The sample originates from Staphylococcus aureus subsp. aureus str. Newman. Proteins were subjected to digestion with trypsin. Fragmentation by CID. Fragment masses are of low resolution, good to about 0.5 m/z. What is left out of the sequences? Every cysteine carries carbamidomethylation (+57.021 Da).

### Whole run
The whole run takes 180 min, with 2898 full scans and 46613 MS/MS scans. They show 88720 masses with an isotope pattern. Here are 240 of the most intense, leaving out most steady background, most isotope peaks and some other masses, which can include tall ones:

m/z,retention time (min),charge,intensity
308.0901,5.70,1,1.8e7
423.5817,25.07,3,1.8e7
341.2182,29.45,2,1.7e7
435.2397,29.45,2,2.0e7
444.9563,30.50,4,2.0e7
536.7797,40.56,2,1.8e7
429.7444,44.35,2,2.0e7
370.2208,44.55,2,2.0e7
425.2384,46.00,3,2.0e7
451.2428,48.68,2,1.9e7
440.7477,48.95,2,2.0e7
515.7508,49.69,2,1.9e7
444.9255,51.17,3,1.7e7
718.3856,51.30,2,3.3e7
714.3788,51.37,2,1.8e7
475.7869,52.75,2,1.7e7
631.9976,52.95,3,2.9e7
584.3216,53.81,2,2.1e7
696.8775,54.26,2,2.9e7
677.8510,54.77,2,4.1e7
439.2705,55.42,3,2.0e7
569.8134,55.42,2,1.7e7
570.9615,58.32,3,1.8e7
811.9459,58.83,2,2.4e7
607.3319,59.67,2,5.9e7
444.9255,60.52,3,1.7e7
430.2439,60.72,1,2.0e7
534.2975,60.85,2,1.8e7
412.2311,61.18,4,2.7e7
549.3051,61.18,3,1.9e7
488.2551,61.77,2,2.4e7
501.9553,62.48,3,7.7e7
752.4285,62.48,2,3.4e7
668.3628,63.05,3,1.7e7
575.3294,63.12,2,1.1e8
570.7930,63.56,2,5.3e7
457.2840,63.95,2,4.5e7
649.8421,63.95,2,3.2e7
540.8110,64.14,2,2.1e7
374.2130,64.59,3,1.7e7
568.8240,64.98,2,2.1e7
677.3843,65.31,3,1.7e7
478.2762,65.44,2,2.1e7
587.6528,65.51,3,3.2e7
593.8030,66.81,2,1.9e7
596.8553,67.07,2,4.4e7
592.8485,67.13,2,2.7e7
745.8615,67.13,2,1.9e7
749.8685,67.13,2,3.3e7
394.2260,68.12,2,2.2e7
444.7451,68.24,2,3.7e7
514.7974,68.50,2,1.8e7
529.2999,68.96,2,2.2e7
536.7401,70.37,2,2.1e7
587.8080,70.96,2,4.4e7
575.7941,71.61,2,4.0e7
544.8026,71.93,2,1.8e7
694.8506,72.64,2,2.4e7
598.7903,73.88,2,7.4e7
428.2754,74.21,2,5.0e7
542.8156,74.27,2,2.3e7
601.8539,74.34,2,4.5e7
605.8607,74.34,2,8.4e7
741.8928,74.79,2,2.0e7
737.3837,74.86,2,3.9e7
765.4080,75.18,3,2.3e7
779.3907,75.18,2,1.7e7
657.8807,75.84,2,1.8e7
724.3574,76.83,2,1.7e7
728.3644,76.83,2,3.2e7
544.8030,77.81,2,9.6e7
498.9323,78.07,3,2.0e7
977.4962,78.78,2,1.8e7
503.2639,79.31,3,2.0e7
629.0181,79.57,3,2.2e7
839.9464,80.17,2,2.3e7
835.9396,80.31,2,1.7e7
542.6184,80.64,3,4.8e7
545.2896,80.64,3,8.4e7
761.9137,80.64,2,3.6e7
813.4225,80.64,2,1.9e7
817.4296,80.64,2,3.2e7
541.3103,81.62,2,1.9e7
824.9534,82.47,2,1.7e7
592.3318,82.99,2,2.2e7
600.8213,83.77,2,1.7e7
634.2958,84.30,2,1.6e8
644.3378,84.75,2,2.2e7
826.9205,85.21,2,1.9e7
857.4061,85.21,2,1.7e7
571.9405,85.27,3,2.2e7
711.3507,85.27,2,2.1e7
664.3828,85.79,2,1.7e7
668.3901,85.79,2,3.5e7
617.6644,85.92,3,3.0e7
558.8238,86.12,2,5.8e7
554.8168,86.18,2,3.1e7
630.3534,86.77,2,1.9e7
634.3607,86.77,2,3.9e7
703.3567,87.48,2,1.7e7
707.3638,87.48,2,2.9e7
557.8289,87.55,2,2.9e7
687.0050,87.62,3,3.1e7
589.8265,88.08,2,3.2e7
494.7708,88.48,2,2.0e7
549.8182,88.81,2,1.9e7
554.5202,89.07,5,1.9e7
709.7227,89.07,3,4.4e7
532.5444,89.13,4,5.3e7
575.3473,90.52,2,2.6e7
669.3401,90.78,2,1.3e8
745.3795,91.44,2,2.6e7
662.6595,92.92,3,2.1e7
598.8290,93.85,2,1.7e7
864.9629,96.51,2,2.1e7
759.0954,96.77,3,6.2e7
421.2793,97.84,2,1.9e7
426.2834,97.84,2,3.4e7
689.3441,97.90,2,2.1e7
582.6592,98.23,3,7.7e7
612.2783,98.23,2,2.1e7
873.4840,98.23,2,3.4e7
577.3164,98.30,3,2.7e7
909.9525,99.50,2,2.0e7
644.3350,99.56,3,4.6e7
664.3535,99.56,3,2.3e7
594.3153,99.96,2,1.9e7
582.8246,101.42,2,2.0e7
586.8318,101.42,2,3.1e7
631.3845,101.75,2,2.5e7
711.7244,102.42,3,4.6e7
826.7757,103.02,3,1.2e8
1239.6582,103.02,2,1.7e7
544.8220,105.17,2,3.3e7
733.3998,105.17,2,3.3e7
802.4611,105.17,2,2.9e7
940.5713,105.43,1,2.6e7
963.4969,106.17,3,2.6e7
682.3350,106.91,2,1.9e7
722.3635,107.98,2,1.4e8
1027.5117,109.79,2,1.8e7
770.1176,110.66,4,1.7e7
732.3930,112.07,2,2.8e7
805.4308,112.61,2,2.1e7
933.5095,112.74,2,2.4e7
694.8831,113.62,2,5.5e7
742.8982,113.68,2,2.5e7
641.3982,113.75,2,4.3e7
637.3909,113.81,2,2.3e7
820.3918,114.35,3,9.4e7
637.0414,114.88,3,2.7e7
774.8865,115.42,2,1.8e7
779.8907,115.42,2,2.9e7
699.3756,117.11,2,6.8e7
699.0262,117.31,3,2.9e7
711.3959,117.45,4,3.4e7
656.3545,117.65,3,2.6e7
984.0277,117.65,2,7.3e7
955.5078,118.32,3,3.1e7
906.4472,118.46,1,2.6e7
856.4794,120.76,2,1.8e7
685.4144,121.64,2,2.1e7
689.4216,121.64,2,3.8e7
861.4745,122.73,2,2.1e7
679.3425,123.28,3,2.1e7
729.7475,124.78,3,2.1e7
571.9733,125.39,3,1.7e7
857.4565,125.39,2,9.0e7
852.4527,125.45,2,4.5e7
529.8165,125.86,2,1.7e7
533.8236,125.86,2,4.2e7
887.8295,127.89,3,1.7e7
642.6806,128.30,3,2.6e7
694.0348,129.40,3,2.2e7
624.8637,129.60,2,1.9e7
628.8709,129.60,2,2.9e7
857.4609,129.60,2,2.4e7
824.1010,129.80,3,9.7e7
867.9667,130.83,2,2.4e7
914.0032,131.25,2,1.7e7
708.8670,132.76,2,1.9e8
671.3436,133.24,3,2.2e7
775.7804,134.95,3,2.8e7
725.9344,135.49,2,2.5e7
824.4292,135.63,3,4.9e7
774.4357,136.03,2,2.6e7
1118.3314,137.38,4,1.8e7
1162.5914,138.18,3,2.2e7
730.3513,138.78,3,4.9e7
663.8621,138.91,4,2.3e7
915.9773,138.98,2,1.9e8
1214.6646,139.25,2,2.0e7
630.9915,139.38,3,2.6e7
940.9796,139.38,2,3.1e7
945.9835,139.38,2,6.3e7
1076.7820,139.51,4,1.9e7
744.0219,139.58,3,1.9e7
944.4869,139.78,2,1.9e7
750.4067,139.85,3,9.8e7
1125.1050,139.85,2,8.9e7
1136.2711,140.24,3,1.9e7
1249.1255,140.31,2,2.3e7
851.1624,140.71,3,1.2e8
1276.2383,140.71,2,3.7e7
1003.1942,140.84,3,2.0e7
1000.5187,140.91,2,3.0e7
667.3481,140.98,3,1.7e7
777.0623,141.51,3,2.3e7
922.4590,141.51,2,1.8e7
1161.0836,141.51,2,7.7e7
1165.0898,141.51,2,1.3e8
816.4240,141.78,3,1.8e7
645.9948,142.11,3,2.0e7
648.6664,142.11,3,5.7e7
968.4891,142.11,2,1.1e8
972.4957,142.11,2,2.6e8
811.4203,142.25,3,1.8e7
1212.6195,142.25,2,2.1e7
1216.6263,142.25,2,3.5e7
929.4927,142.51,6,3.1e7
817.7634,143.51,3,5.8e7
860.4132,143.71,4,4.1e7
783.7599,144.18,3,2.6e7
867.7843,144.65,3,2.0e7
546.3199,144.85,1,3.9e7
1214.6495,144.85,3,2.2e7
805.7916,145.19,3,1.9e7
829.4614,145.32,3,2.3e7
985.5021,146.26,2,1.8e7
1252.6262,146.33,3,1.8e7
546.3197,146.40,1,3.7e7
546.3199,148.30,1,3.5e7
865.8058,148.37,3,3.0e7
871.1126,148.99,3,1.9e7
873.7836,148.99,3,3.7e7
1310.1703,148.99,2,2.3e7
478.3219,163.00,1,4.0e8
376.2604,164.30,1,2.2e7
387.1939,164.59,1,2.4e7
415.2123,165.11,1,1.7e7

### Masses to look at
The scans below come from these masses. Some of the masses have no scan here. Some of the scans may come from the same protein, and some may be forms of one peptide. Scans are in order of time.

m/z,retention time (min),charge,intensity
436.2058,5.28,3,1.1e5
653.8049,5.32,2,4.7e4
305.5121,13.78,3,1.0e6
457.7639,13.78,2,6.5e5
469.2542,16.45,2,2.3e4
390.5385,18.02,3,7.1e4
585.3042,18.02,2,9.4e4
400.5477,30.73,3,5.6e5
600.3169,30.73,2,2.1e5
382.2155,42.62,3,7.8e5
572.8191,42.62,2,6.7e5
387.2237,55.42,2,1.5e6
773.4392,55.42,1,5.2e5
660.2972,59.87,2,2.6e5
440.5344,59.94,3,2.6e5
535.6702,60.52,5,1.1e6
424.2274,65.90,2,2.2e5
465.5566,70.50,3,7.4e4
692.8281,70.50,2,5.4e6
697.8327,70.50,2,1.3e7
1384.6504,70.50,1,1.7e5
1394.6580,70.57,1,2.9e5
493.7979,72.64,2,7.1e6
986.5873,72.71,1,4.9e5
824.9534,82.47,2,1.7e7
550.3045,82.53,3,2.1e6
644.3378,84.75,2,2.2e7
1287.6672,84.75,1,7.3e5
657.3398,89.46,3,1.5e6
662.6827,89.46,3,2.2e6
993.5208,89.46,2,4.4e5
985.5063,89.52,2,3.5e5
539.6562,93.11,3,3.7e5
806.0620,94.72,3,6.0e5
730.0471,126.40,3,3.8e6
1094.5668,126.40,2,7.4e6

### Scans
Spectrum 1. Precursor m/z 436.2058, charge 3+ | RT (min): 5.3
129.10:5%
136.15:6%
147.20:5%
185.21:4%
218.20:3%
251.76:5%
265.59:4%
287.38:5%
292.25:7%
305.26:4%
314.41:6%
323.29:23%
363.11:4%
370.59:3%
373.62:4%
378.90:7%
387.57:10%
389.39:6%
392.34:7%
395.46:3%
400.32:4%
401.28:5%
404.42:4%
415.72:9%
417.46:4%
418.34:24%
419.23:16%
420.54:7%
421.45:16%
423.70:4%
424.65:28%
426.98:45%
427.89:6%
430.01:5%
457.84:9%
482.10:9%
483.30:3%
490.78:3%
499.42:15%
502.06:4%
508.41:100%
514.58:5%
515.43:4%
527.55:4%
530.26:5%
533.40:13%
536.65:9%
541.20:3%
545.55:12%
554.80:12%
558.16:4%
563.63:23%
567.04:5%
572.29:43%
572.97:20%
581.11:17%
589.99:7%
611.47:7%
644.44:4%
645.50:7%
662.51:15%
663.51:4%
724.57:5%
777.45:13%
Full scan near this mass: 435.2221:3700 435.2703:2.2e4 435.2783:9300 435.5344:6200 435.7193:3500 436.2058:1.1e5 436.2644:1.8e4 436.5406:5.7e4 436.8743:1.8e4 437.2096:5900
Possible sequences:
  YKTHDENNSAK, probability 0.99
From: Small ribosomal subunit protein uS17 (rpsQ, A6QJ83)
Matched peaks: y9++ (508.41), y10++ (572.29), b10++ (581.11), y9-H2O++ (499.42), y6 (662.51), y5 (533.40), y7 (777.45), b9++ (545.55), b6++ or b10+++ (387.57), y8++ (457.84), b2 (292.25), b5 (645.50), y7++ (389.39), b4 (530.26), y4-H2O (401.28), y1 (147.20), y6 iso1 (663.51), y3 (305.26), y2 (218.20)

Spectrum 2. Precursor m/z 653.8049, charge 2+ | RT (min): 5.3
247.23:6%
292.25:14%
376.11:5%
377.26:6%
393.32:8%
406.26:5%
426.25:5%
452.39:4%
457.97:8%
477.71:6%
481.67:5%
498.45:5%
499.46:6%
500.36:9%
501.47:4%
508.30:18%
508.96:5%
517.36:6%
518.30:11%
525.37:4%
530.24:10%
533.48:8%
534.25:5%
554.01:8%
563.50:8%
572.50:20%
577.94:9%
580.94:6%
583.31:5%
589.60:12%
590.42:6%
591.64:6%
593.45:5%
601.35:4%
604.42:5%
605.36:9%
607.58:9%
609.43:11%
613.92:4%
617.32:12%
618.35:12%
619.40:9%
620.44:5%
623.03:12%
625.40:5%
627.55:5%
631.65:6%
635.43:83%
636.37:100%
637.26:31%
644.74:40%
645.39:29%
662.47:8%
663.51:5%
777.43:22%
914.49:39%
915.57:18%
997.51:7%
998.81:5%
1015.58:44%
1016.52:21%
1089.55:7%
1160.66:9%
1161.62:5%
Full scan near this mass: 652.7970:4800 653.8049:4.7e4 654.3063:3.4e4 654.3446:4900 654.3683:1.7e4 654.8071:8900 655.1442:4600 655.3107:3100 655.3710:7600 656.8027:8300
The same neutral mass as scan 1, at another charge and at about the same time. Recurring here: that scan's b2, b4, y5, y6, y7, y8++, y9++ and y10++.
Possible sequences:
  YKTHDENNSAK, probability 0.99
From: Small ribosomal subunit protein uS17 (rpsQ, A6QJ83)
Matched peaks: y9 (1015.58), prec-H2O++ (644.74), y8 (914.49), y7 (777.43), y9 iso1 (1016.52), y10++ (572.50), y8 iso1 (915.57), y9++ (508.30), b2 (292.25), b4 (530.24), b10 (1160.66), y8++ (457.97), y6 (662.47), y10-H2O++ (563.50), b3 (393.32), y5 (533.48), b9 (1089.55), y9-H2O (997.51), b10 iso1 (1161.62)

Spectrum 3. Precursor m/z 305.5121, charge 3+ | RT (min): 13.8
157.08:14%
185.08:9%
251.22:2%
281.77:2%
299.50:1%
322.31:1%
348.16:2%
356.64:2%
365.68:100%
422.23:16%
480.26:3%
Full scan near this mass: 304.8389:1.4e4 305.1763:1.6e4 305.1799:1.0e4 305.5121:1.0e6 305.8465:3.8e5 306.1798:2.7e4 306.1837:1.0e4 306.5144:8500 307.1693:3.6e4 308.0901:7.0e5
Possible sequences:
  ALLHASHR[+10.0083], probability 0.98
From: Dihydrolipoyl dehydrogenase (pdhD, P0A0E8)
Matched peaks: y6++ or b7++ (365.68), y7++ (422.23), a2 (157.08), y1 or b2 (185.08), y4 (480.26), y7+++ (281.77)

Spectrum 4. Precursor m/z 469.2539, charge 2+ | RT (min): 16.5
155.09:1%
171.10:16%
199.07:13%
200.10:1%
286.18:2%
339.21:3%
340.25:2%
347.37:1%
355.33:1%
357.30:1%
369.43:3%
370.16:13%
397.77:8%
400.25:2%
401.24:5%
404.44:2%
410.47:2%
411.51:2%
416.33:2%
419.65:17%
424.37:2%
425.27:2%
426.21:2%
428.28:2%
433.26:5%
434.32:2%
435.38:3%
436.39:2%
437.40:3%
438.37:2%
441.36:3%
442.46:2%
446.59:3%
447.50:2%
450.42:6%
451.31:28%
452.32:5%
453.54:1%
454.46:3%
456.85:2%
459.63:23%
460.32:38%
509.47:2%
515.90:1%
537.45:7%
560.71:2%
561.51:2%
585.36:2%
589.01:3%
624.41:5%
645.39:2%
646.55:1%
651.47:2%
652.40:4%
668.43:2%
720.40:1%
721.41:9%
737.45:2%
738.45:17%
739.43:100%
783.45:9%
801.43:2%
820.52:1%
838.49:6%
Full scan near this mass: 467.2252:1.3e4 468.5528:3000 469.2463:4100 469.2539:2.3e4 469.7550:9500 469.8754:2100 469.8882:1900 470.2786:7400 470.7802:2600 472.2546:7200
Possible sequences:
  VVSDK[+8.0142]MDK[+8.0142], probability 0.99
From: Small ribosomal subunit protein uS17 (rpsQ, A6QJ83)
Matched peaks: y6 (739.43), prec-H2O++ (460.32), y7++ (419.65), a2 (171.10), y6++ (370.16), b2 (199.07), b7 (783.45), y6-H2O (721.41), y7 (838.49), y5 (652.40), a5 (509.47), b6-NH3 (651.47)

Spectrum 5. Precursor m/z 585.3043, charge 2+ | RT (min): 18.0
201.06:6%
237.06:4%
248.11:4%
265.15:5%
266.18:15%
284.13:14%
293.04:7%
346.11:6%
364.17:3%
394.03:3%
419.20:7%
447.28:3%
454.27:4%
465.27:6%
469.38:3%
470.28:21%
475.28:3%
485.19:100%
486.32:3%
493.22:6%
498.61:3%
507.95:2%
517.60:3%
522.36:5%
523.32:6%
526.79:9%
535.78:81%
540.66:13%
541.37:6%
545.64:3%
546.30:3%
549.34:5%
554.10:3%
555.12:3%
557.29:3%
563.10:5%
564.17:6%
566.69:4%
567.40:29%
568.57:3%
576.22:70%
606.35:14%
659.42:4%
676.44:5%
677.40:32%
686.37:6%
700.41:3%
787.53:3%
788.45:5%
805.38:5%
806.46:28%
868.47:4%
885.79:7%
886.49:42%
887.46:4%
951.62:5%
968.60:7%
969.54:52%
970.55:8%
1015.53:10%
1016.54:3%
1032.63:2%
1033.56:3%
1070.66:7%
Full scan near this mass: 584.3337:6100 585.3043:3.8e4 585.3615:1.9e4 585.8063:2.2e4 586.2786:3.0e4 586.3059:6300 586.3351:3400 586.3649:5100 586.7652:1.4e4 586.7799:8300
Possible sequences:
  VTYEAK[+8.0142]GEEK[+8.0142], probability 0.99
From: Dihydrolipoyl dehydrogenase (pdhD, P0A0E8)
Matched peaks: y8++ (485.19), y9++ (535.78), prec-H2O++ (576.22), y8 (969.54), b8 (886.49), y6 (677.40), y7 (806.46), y4 (470.28), y2-H2O (266.18), y2 (284.13), y5 (606.35), b9 (1015.53), y9-H2O++ (526.79), y8 iso1 (970.55), y9 (1070.66), b4 (493.22), a4 (465.27), y7-H2O (788.45), y6-H2O (659.42), b8-H2O (868.47), b8 iso1 (887.46), b3 (364.17), b9 iso1 (1016.54), b6 (700.41), b5-H2O (546.30), b4-H2O (475.28)

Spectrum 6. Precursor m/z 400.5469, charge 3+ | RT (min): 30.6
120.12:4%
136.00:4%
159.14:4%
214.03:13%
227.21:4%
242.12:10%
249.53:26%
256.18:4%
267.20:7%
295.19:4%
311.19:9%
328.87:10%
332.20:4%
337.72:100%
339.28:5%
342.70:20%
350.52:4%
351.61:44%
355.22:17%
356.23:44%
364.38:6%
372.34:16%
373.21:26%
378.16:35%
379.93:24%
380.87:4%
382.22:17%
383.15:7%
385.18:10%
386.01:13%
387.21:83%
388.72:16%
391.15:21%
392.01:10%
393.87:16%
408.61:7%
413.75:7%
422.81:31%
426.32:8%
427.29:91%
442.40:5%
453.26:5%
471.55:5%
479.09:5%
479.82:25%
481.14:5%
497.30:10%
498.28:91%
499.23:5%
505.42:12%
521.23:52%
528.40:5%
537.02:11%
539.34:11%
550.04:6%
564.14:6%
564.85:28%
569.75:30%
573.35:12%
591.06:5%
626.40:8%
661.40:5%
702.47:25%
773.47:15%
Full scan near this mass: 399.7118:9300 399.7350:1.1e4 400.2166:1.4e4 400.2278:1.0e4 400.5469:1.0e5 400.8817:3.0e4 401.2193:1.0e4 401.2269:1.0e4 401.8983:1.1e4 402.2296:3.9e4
Possible sequences:
  ASK[+8.0142]FPYAANGR[+10.0083], probability 0.99
From: Dihydrolipoyl dehydrogenase (pdhD, P0A0E8)
Matched peaks: y5 (498.28), y4 (427.29), b7++ (387.21), y9++ (521.23), y3 (356.23), b6++ (351.61), b8++ (422.81), y10++ (564.85), b9++ (479.82), b6 (702.47), y7++ (379.93), b6-H2O++ (342.70), b7 (773.47), b5 (539.34), y2 (242.12), a3 (267.20), y5 iso1 (499.23), y6 (661.40), y8++ (453.26), b4 (442.40), b3 (295.19), b2 (159.14), immonium F (120.12)

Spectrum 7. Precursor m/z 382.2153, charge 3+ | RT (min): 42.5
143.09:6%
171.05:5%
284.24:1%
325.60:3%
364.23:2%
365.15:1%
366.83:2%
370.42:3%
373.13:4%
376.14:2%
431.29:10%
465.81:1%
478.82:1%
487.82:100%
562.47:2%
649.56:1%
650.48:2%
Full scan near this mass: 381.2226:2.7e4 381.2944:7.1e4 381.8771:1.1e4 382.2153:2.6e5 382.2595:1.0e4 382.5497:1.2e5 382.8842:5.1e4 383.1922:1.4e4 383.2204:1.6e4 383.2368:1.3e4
Possible sequences:
  GLLEVDKQSR, probability 0.90
From: Dihydrolipoyl dehydrogenase (pdhD, P0A0E8)
Matched peaks: y8++ (487.82), y7++ (431.29), a2 (143.09), b2 (171.05), y3-NH3 (373.13), y8+++ (325.60), y6++ (366.83), b3 (284.24)

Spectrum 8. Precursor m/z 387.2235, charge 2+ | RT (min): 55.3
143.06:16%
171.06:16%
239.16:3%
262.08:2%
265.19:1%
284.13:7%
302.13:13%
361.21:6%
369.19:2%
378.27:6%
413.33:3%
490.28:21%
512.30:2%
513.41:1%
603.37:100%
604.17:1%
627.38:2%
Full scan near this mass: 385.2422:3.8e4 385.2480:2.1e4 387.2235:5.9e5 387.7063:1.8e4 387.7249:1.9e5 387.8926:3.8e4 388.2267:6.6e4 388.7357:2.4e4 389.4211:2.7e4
Compared with scan 7, this peptide measures about 371.19 Da lighter. Shared peaks include that scan's b2 and b3. Shifted by that mass, divided by the ion's charge: that scan's y8++ to 302.13 (y5++ here).
Possible sequences:
  GLLEVDK, probability 0.99
From: Dihydrolipoyl dehydrogenase (pdhD, P0A0E8)
Matched peaks: y5 (603.37), y4 (490.28), b2 (171.06), a2 (143.06), y5++ (302.13), b3 (284.13), prec-H2O++ (378.27), y3 (361.21), b4 (413.33), b5 (512.30), b6 (627.38)

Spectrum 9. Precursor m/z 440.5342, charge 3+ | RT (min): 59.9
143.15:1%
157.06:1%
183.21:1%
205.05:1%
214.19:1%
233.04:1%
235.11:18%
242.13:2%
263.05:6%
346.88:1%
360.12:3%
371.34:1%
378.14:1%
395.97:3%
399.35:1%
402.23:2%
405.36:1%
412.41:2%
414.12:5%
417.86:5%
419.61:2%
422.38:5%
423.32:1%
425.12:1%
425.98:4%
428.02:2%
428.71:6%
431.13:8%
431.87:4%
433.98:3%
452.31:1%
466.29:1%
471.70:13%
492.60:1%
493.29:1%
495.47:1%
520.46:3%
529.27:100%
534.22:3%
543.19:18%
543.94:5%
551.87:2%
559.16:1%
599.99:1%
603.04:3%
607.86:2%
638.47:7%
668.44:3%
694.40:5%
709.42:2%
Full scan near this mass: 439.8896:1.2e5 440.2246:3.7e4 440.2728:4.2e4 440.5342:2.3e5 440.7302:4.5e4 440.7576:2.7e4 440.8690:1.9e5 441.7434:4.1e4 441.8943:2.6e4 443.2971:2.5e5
Possible sequences:
  DFDDGHVYVSR[+10.0083], probability 0.99
From: Alkaline shock response membrane anchor protein AmaP (NWMN_2088, A0A0H3K9V4)
Matched peaks: y9++ (529.27), a2 (235.11), y8++ (471.70), b2 (263.05), y7++ (414.12), b3-H2O (360.12), y4 (534.22), y10++ (603.04)

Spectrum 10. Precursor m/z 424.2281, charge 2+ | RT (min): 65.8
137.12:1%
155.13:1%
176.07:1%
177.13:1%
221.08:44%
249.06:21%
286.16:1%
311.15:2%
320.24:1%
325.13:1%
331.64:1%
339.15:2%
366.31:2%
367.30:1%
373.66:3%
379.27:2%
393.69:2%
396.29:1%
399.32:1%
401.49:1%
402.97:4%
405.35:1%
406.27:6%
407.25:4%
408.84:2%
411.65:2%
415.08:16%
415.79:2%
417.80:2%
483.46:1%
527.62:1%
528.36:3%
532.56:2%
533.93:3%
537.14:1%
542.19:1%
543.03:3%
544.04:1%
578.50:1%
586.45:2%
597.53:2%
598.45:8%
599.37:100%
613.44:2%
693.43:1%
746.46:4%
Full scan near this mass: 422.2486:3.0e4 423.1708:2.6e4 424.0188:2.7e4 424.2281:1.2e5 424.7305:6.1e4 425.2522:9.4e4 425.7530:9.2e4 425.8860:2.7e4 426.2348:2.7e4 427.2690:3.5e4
Possible sequences:
  TFAELMK[+8.0142], probability 0.99
From: Lipid II:glycine glycyltransferase (femX, P0C1Q0)
Matched peaks: y5 (599.37), a2 (221.08), b2 (249.06), prec-H2O++ (415.08), y6 (746.46), y4 (528.36), y6++ (373.66)

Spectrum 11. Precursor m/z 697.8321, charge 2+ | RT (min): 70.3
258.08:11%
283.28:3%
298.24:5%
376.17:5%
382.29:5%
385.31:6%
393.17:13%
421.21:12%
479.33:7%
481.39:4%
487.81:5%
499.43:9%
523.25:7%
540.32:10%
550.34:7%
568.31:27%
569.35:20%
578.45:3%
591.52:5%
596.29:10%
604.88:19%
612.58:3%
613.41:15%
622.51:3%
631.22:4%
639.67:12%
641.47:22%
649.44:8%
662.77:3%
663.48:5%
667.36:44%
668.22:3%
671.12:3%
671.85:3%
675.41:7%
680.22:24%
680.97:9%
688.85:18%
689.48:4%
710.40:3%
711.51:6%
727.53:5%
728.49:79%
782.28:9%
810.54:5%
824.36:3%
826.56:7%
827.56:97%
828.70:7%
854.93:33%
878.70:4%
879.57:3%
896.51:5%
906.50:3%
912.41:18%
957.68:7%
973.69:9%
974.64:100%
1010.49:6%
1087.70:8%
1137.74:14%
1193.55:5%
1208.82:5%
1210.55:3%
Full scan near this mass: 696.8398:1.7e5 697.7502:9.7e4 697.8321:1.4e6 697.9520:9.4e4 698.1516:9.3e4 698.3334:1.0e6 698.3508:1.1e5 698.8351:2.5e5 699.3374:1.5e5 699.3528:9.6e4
Possible sequences:
  GEAYFVDNNSLR[+10.0083], probability 0.99
From: Dihydrolipoyl dehydrogenase (pdhD, P0A0E8)
Matched peaks: y8 (974.64), y7 (827.56), y6 (728.49), b6 (667.36), b5 (568.31), y10++ (604.88), prec-H2O++ (688.85), y5 (613.41), y9 (1137.74), a4 (393.17), b4 (421.21), b3 (258.08), a5 (540.32), b7 (782.28), y4 (499.43), b6-H2O (649.44), b5-H2O (550.34), y7 iso1 (828.70), y8-NH3 (957.68), y3 (385.31), y6-NH3 (711.51), b9 (1010.49), y7-NH3 (810.54), b8 (896.51), y10 (1208.82), y2 (298.24), y8++ (487.81), b11-NH3 (1193.55), y4-H2O (481.39), b6 iso1 (668.22), y6-H2O (710.40), b11 (1210.55)

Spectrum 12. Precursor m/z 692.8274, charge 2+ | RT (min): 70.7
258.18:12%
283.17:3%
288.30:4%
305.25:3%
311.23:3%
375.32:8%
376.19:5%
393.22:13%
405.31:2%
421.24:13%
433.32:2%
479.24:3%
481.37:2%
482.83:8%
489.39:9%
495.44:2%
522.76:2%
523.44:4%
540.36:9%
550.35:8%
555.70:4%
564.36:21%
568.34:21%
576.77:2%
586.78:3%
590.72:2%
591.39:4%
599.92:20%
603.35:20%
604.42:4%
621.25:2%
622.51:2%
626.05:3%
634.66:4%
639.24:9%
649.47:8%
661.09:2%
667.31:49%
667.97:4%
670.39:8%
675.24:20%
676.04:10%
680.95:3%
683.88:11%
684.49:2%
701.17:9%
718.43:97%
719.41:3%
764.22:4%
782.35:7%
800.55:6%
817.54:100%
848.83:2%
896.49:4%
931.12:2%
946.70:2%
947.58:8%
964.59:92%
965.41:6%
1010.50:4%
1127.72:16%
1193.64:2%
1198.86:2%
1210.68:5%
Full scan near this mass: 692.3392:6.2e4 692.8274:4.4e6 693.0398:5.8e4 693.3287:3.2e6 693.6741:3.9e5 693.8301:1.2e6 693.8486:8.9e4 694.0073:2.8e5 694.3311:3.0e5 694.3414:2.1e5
Relative to scan 11, the neutral mass is about 10.01 Da lighter. Shared peaks include scan 11's b3, b4, b5, b6, b7, b8, b9 and b11. Shifted by that mass: scan 11's y2 to 288.30, y3 to 375.32, y4 to 489.39, y5 to 603.35, y6 to 718.43.
Possible sequences:
  GEAYFVDNNSLR, probability 0.99
From: Dihydrolipoyl dehydrogenase (pdhD, P0A0E8)
Matched peaks: y7 (817.54), y6 (718.43), y8 (964.59), b6 (667.31), y9++ (564.36), b5 (568.34), y10++ (599.92), y5 (603.35), y9 (1127.72), b4 (421.24), a4 (393.22), b3 (258.18), prec-H2O++ (683.88), a5 (540.36), y4 (489.39), y8-NH3 (947.58), y3 (375.32), y8++ (482.83), b5-H2O (550.35), b6-H2O (649.47), b7 (782.35), y8 iso1 (965.41), y7-NH3 (800.55), b11 (1210.68), b9 (1010.50), y5 iso1 (604.42), b8 (896.49), y2 (288.30), y6 iso1 (719.41), b11-NH3 (1193.64)

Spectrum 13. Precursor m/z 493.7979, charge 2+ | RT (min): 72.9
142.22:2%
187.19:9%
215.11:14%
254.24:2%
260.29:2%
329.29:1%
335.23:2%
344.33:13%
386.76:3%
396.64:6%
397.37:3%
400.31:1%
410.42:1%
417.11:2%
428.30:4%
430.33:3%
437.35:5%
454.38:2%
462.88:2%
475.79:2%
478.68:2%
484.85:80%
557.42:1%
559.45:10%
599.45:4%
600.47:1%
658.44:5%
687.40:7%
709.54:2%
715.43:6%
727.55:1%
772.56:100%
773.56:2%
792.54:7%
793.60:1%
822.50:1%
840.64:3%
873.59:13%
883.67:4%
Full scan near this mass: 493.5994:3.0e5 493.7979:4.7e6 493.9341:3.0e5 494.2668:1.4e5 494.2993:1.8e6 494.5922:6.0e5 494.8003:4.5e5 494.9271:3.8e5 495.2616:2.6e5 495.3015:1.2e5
Possible sequences:
  LTGGVEGLLK, probability 0.99
From: Dihydrolipoyl dehydrogenase (pdhD, P0A0E8)
Matched peaks: y8 (772.56), prec-H2O++ (484.85), b2 (215.11), y9 (873.59), y5 (559.45), a2 (187.19), y7 (715.43), y6 (658.44), y9++ (437.35), b5 (428.30), y4 (430.33), b9 (840.64), y8++ (386.76), y8 iso1 (773.56), b3-H2O (254.24), b9-H2O (822.50)

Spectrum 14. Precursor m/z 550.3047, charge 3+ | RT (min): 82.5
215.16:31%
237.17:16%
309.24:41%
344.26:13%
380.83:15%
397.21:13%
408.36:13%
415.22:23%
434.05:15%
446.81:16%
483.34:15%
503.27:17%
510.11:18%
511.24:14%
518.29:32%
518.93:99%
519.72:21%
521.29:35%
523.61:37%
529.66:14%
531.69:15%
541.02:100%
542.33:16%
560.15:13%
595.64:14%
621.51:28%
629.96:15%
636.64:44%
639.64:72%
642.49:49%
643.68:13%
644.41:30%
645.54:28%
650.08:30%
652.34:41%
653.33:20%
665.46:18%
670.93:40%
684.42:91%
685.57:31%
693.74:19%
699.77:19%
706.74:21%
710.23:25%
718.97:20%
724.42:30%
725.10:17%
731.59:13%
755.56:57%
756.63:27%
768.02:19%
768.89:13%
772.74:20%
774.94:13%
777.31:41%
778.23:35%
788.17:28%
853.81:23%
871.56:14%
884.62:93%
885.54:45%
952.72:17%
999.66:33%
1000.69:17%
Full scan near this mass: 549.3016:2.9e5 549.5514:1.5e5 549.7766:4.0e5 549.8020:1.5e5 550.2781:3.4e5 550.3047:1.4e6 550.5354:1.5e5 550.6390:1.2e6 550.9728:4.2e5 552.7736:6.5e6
Possible sequences:
  VIDSTGALNLQEVPGK[+8.0142], probability 0.99
From: Dihydrolipoyl dehydrogenase (pdhD, P0A0E8)
Matched peaks: y3 (309.24), b13++ (670.93), b7 (644.41), b12++ (621.51), b4 (415.22), y14++ (718.97), y6 (665.46), y9++ (503.27), y8++ (446.81), b9 (871.56), b4-H2O (397.21), y4 (408.36)

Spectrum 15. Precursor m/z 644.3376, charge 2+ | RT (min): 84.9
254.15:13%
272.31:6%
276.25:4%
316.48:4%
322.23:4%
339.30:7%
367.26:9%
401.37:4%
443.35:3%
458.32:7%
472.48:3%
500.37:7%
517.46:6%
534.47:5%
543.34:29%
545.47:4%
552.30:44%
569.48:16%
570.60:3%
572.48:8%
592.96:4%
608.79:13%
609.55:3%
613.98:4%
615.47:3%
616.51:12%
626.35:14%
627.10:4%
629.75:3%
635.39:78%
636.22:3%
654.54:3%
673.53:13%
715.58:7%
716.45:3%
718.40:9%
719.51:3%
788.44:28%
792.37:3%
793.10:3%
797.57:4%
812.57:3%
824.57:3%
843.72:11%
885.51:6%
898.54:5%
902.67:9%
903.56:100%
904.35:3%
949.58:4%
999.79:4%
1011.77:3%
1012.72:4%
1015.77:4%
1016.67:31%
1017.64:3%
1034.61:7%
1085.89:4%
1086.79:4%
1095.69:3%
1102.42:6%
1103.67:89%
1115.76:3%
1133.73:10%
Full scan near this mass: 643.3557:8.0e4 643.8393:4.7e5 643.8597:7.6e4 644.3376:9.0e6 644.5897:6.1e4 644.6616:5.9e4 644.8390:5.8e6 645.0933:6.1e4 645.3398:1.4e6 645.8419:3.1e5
Possible sequences:
  ALSLDDTNGFVK[+8.0142], probability 0.99
From: Dihydrolipoyl dehydrogenase (pdhD, P0A0E8)
Matched peaks: y8 (903.56), y10 (1103.67), prec-H2O++ (635.39), y10++ (552.30), y9 (1016.67), y10-H2O++ (543.34), y7 (788.44), y6 (673.53), b3-H2O or y2 (254.15), y11++ (608.79), b11 (1133.73), b4-H2O (367.26), y5 (572.48), b10 (1034.61), b5 (500.37), y4 (458.32), b3 (272.31), y8-H2O (885.51), y3 (401.37), b7 (716.45), b8-H2O (812.57), a5 (472.48), b6 (615.47)

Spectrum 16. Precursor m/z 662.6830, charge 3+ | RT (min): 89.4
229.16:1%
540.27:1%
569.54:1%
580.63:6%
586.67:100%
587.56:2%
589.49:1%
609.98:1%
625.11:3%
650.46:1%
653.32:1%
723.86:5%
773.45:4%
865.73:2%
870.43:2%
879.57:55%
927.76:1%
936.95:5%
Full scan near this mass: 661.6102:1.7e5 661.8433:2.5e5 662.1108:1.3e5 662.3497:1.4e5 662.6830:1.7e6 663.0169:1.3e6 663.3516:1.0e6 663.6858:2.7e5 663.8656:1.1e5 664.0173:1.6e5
Possible sequences:
  IDPDVEVDK[+8.0142]GTDALQNLK[+8.0142], probability 0.90
From: Lipid II:glycine glycyltransferase (femX, P0C1Q0)
Matched peaks: y16+++ (586.67), y16++ (879.57), y13++ (723.86), y17++ (936.95), y14++ (773.45), y17+++ (625.11), y16-H2O++ (870.43), b2 (229.16), b5 (540.27)

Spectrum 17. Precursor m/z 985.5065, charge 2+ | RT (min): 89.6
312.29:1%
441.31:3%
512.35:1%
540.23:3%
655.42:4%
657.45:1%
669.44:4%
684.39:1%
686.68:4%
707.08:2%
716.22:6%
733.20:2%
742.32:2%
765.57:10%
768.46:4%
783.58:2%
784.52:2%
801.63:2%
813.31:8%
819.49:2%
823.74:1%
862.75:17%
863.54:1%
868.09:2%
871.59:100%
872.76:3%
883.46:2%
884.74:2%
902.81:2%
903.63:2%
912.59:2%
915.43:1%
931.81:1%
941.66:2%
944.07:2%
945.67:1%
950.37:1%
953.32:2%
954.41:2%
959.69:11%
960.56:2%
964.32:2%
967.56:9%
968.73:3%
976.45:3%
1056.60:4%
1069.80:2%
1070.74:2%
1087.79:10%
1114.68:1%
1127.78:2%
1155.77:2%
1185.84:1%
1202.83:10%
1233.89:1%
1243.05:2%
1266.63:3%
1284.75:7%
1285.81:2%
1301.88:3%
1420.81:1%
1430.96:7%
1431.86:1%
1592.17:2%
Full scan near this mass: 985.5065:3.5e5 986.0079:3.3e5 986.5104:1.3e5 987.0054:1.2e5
Relative to scan 16, the neutral mass is about 16.03 Da lighter. Shifted by that mass, divided by the ion's charge: scan 16's y13++ to 716.22, y14++ to 765.57, y16++ to 871.59.
Possible sequences:
  IDPDVEVDKGTDALQNLK, probability 0.99
From: Lipid II:glycine glycyltransferase (femX, P0C1Q0)
Matched peaks: y16++ (871.59), y16-H2O++ (862.75), y9 (959.69), y11 (1202.83), y14++ (765.57), y10 (1087.79), y13 (1430.96), b12 (1284.75), y13++ (716.22), y6 (686.68), b6 (669.44), b7 (768.46), y12 (1301.88), b4 (441.31), b12-H2O (1266.63), y9 iso1 (960.56), b8 (883.46), y8 (902.81), y7 (801.63), b12 iso1 (1285.81), y13 iso1 (1431.86)

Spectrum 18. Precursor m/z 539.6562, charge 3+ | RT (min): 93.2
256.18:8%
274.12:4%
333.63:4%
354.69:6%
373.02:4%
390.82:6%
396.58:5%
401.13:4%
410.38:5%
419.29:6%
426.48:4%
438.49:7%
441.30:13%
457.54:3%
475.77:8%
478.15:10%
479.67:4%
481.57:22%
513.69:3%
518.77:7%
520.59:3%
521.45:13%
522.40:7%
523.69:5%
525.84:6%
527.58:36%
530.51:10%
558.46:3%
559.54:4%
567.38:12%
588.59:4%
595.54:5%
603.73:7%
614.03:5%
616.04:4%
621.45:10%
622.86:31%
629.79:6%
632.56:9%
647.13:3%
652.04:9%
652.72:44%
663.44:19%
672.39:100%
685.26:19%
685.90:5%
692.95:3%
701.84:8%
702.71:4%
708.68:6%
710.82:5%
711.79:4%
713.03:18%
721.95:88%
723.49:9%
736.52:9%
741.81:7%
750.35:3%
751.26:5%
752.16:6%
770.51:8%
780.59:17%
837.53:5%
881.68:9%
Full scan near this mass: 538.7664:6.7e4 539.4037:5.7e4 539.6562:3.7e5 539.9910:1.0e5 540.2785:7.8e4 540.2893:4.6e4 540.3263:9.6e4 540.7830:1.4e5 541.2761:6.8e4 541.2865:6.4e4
Possible sequences:
  SSVVNK[+8.0142]LTGGVEGLLK[+8.0142], probability 0.99
From: Dihydrolipoyl dehydrogenase (pdhD, P0A0E8)
Matched peaks: y13++ (672.39), y14++ (721.95), y12++ (622.86), y13-H2O++ (663.44), y14-H2O++ (713.03), y8 (780.59), y9++ (441.30), y5 (567.38), y9 (881.68), y7 (723.49), b7 (736.52), b3-H2O (256.18), b11++ (525.84), b8++ (419.29), y8++ (390.82), b8 (837.53), b3 (274.12)

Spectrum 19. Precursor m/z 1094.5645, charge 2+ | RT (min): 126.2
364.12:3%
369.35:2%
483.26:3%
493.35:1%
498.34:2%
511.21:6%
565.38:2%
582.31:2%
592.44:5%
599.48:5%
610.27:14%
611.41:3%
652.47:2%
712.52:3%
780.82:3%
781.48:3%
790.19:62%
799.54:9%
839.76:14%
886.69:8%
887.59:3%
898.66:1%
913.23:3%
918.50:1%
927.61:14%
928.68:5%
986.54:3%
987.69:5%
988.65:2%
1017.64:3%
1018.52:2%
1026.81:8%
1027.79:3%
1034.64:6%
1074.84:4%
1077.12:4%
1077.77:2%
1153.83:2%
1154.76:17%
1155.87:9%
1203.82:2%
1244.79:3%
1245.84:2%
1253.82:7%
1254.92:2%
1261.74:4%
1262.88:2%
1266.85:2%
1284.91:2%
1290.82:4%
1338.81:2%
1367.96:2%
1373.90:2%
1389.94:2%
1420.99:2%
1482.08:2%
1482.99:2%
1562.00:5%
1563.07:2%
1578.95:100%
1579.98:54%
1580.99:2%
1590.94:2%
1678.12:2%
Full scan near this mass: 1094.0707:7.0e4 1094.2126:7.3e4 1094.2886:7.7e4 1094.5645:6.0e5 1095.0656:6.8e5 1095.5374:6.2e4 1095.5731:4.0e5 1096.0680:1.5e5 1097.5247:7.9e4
Possible sequences:
  TDFFVPNNVQVQSLTEAIR[+10.0083], probability 0.99
From: Alkaline shock response membrane anchor protein AmaP (NWMN_2088, A0A0H3K9V4)
Matched peaks: y14 (1578.95), y14++ (790.19), y14 iso1 (1579.98), y10 (1154.76), b5 (610.27), y8 (927.61), y15++ (839.76), y10 iso1 (1155.87), y7 (799.54), y9 (1026.81), y11 (1253.82), b4 (511.21), b9 (1034.64), y5 (599.48), b5-H2O (592.44), y8 iso1 (928.68), b11 (1261.74), b9-NH3 (1017.64), b5 iso1 (611.41), b3 (364.12), y17++ (986.54), y6 (712.52), y16++ (913.23), y9 iso1 (1027.79), b11-NH3 (1244.79), a4 (483.26), b11 iso1 (1262.88), y15 (1678.12), b9-NH3 iso1 (1018.52), y11 iso1 (1254.92), y3 (369.35), b11-NH3 iso1 (1245.84), b8-NH3 (918.50), b4-H2O (493.35)

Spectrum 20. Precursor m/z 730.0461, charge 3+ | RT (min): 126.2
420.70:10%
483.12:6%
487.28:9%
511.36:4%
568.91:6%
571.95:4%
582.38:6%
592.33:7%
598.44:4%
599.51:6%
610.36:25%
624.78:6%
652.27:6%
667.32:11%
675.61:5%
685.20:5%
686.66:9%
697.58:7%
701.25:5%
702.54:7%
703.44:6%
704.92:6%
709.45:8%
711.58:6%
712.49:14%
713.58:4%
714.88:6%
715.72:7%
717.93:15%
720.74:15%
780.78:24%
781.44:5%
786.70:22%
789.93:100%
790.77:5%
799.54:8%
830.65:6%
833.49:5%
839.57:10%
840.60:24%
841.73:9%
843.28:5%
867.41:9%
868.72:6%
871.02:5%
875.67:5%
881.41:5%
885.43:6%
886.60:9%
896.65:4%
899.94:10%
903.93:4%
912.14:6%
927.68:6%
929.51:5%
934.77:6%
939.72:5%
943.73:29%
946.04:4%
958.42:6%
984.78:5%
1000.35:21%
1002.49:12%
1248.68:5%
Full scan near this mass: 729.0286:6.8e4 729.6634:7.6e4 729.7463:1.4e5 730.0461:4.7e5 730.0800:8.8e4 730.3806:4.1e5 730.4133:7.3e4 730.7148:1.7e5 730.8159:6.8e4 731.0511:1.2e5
Same neutral mass as scan 19, in a different charge state and at about the same time. Recurring here: scan 19's b4, b5, y5, y6, y7, y8, y14++ and y15++.
Possible sequences:
  TDFFVPNNVQVQSLTEAIR[+10.0083], probability 0.90
From: Alkaline shock response membrane anchor protein AmaP (NWMN_2088, A0A0H3K9V4)
Matched peaks: y14++ (789.93), b5 (610.36), b14-H2O++ (786.70), y6 (712.49), b18++ (1002.49), y15++ (839.57), b12-H2O++ (686.66), y7 (799.54), b5-H2O (592.33), y5 (599.51), y8 (927.68), y6 iso1 (713.58), b17++ (946.04), b4 (511.36)

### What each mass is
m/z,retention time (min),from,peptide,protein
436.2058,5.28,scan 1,YKTHDENNSAK,rpsQ
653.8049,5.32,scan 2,YKTHDENNSAK,rpsQ
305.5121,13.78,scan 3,ALLHASHR[+10.0083],pdhD
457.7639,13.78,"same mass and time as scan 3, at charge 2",ALLHASHR[+10.0083],pdhD
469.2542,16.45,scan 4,VVSDK[+8.0142]MDK[+8.0142],rpsQ
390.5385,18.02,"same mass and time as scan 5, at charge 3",VTYEAK[+8.0142]GEEK[+8.0142],pdhD
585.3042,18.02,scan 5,VTYEAK[+8.0142]GEEK[+8.0142],pdhD
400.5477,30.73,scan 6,ASK[+8.0142]FPYAANGR[+10.0083],pdhD
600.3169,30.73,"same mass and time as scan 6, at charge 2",ASK[+8.0142]FPYAANGR[+10.0083],pdhD
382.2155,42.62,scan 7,GLLEVDKQSR,pdhD
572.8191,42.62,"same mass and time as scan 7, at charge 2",GLLEVDKQSR,pdhD
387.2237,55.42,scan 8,GLLEVDK,pdhD
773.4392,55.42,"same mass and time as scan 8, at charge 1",GLLEVDK,pdhD
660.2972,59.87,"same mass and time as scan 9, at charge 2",DFDDGHVYVSR[+10.0083],Alkaline shock response membrane anchor protein AmaP (A0A0H3K9V4)
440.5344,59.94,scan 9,DFDDGHVYVSR[+10.0083],Alkaline shock response membrane anchor protein AmaP (A0A0H3K9V4)
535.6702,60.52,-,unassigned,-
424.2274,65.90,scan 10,TFAELMK[+8.0142],femX
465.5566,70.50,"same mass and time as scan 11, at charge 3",GEAYFVDNNSLR[+10.0083],pdhD
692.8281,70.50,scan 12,GEAYFVDNNSLR,pdhD
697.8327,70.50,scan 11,GEAYFVDNNSLR[+10.0083],pdhD
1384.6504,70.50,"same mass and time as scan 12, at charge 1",GEAYFVDNNSLR,pdhD
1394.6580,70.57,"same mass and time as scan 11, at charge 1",GEAYFVDNNSLR[+10.0083],pdhD
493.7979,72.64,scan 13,LTGGVEGLLK,pdhD
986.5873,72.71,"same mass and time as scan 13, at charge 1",LTGGVEGLLK,pdhD
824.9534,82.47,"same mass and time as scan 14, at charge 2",VIDSTGALNLQEVPGK[+8.0142],pdhD
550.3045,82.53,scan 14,VIDSTGALNLQEVPGK[+8.0142],pdhD
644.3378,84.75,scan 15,ALSLDDTNGFVK[+8.0142],pdhD
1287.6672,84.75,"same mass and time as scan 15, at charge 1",ALSLDDTNGFVK[+8.0142],pdhD
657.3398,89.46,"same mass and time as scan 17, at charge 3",IDPDVEVDKGTDALQNLK,femX
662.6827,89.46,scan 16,IDPDVEVDK[+8.0142]GTDALQNLK[+8.0142],femX
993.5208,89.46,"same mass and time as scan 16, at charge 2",IDPDVEVDK[+8.0142]GTDALQNLK[+8.0142],femX
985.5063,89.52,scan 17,IDPDVEVDKGTDALQNLK,femX
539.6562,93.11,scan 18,SSVVNK[+8.0142]LTGGVEGLLK[+8.0142],pdhD
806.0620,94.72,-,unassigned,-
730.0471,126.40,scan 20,TDFFVPNNVQVQSLTEAIR[+10.0083],Alkaline shock response membrane anchor protein AmaP (A0A0H3K9V4)
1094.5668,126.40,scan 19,TDFFVPNNVQVQSLTEAIR[+10.0083],Alkaline shock response membrane anchor protein AmaP (A0A0H3K9V4)

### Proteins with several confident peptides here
- Scans 1, 2 and 4: 2 peptides of Small ribosomal subunit protein uS17 (rpsQ, A6QJ83). These scans cover residues 14-21 and 46-56 of its 87 residues.
- Scans 3, 5, 6, 7, 8, 11, 12, 13, 14, 15 and 18: 10 peptides of Dihydrolipoyl dehydrogenase (pdhD, P0A0E8). These scans cover residues 57-64, 93-108, 117-128, 163-178, 252-261, 294-303 and 377-399 of its 468 residues.
- Scans 9, 19 and 20: 2 peptides of Alkaline shock response membrane anchor protein AmaP (NWMN_2088, A0A0H3K9V4). These scans cover residues 82-92 and 131-149 of its 182 residues.
- Scans 10, 16 and 17: 2 peptides of Lipid II:glycine glycyltransferase (femX, P0C1Q0). These scans cover residues 107-124 and 191-197 of its 421 residues.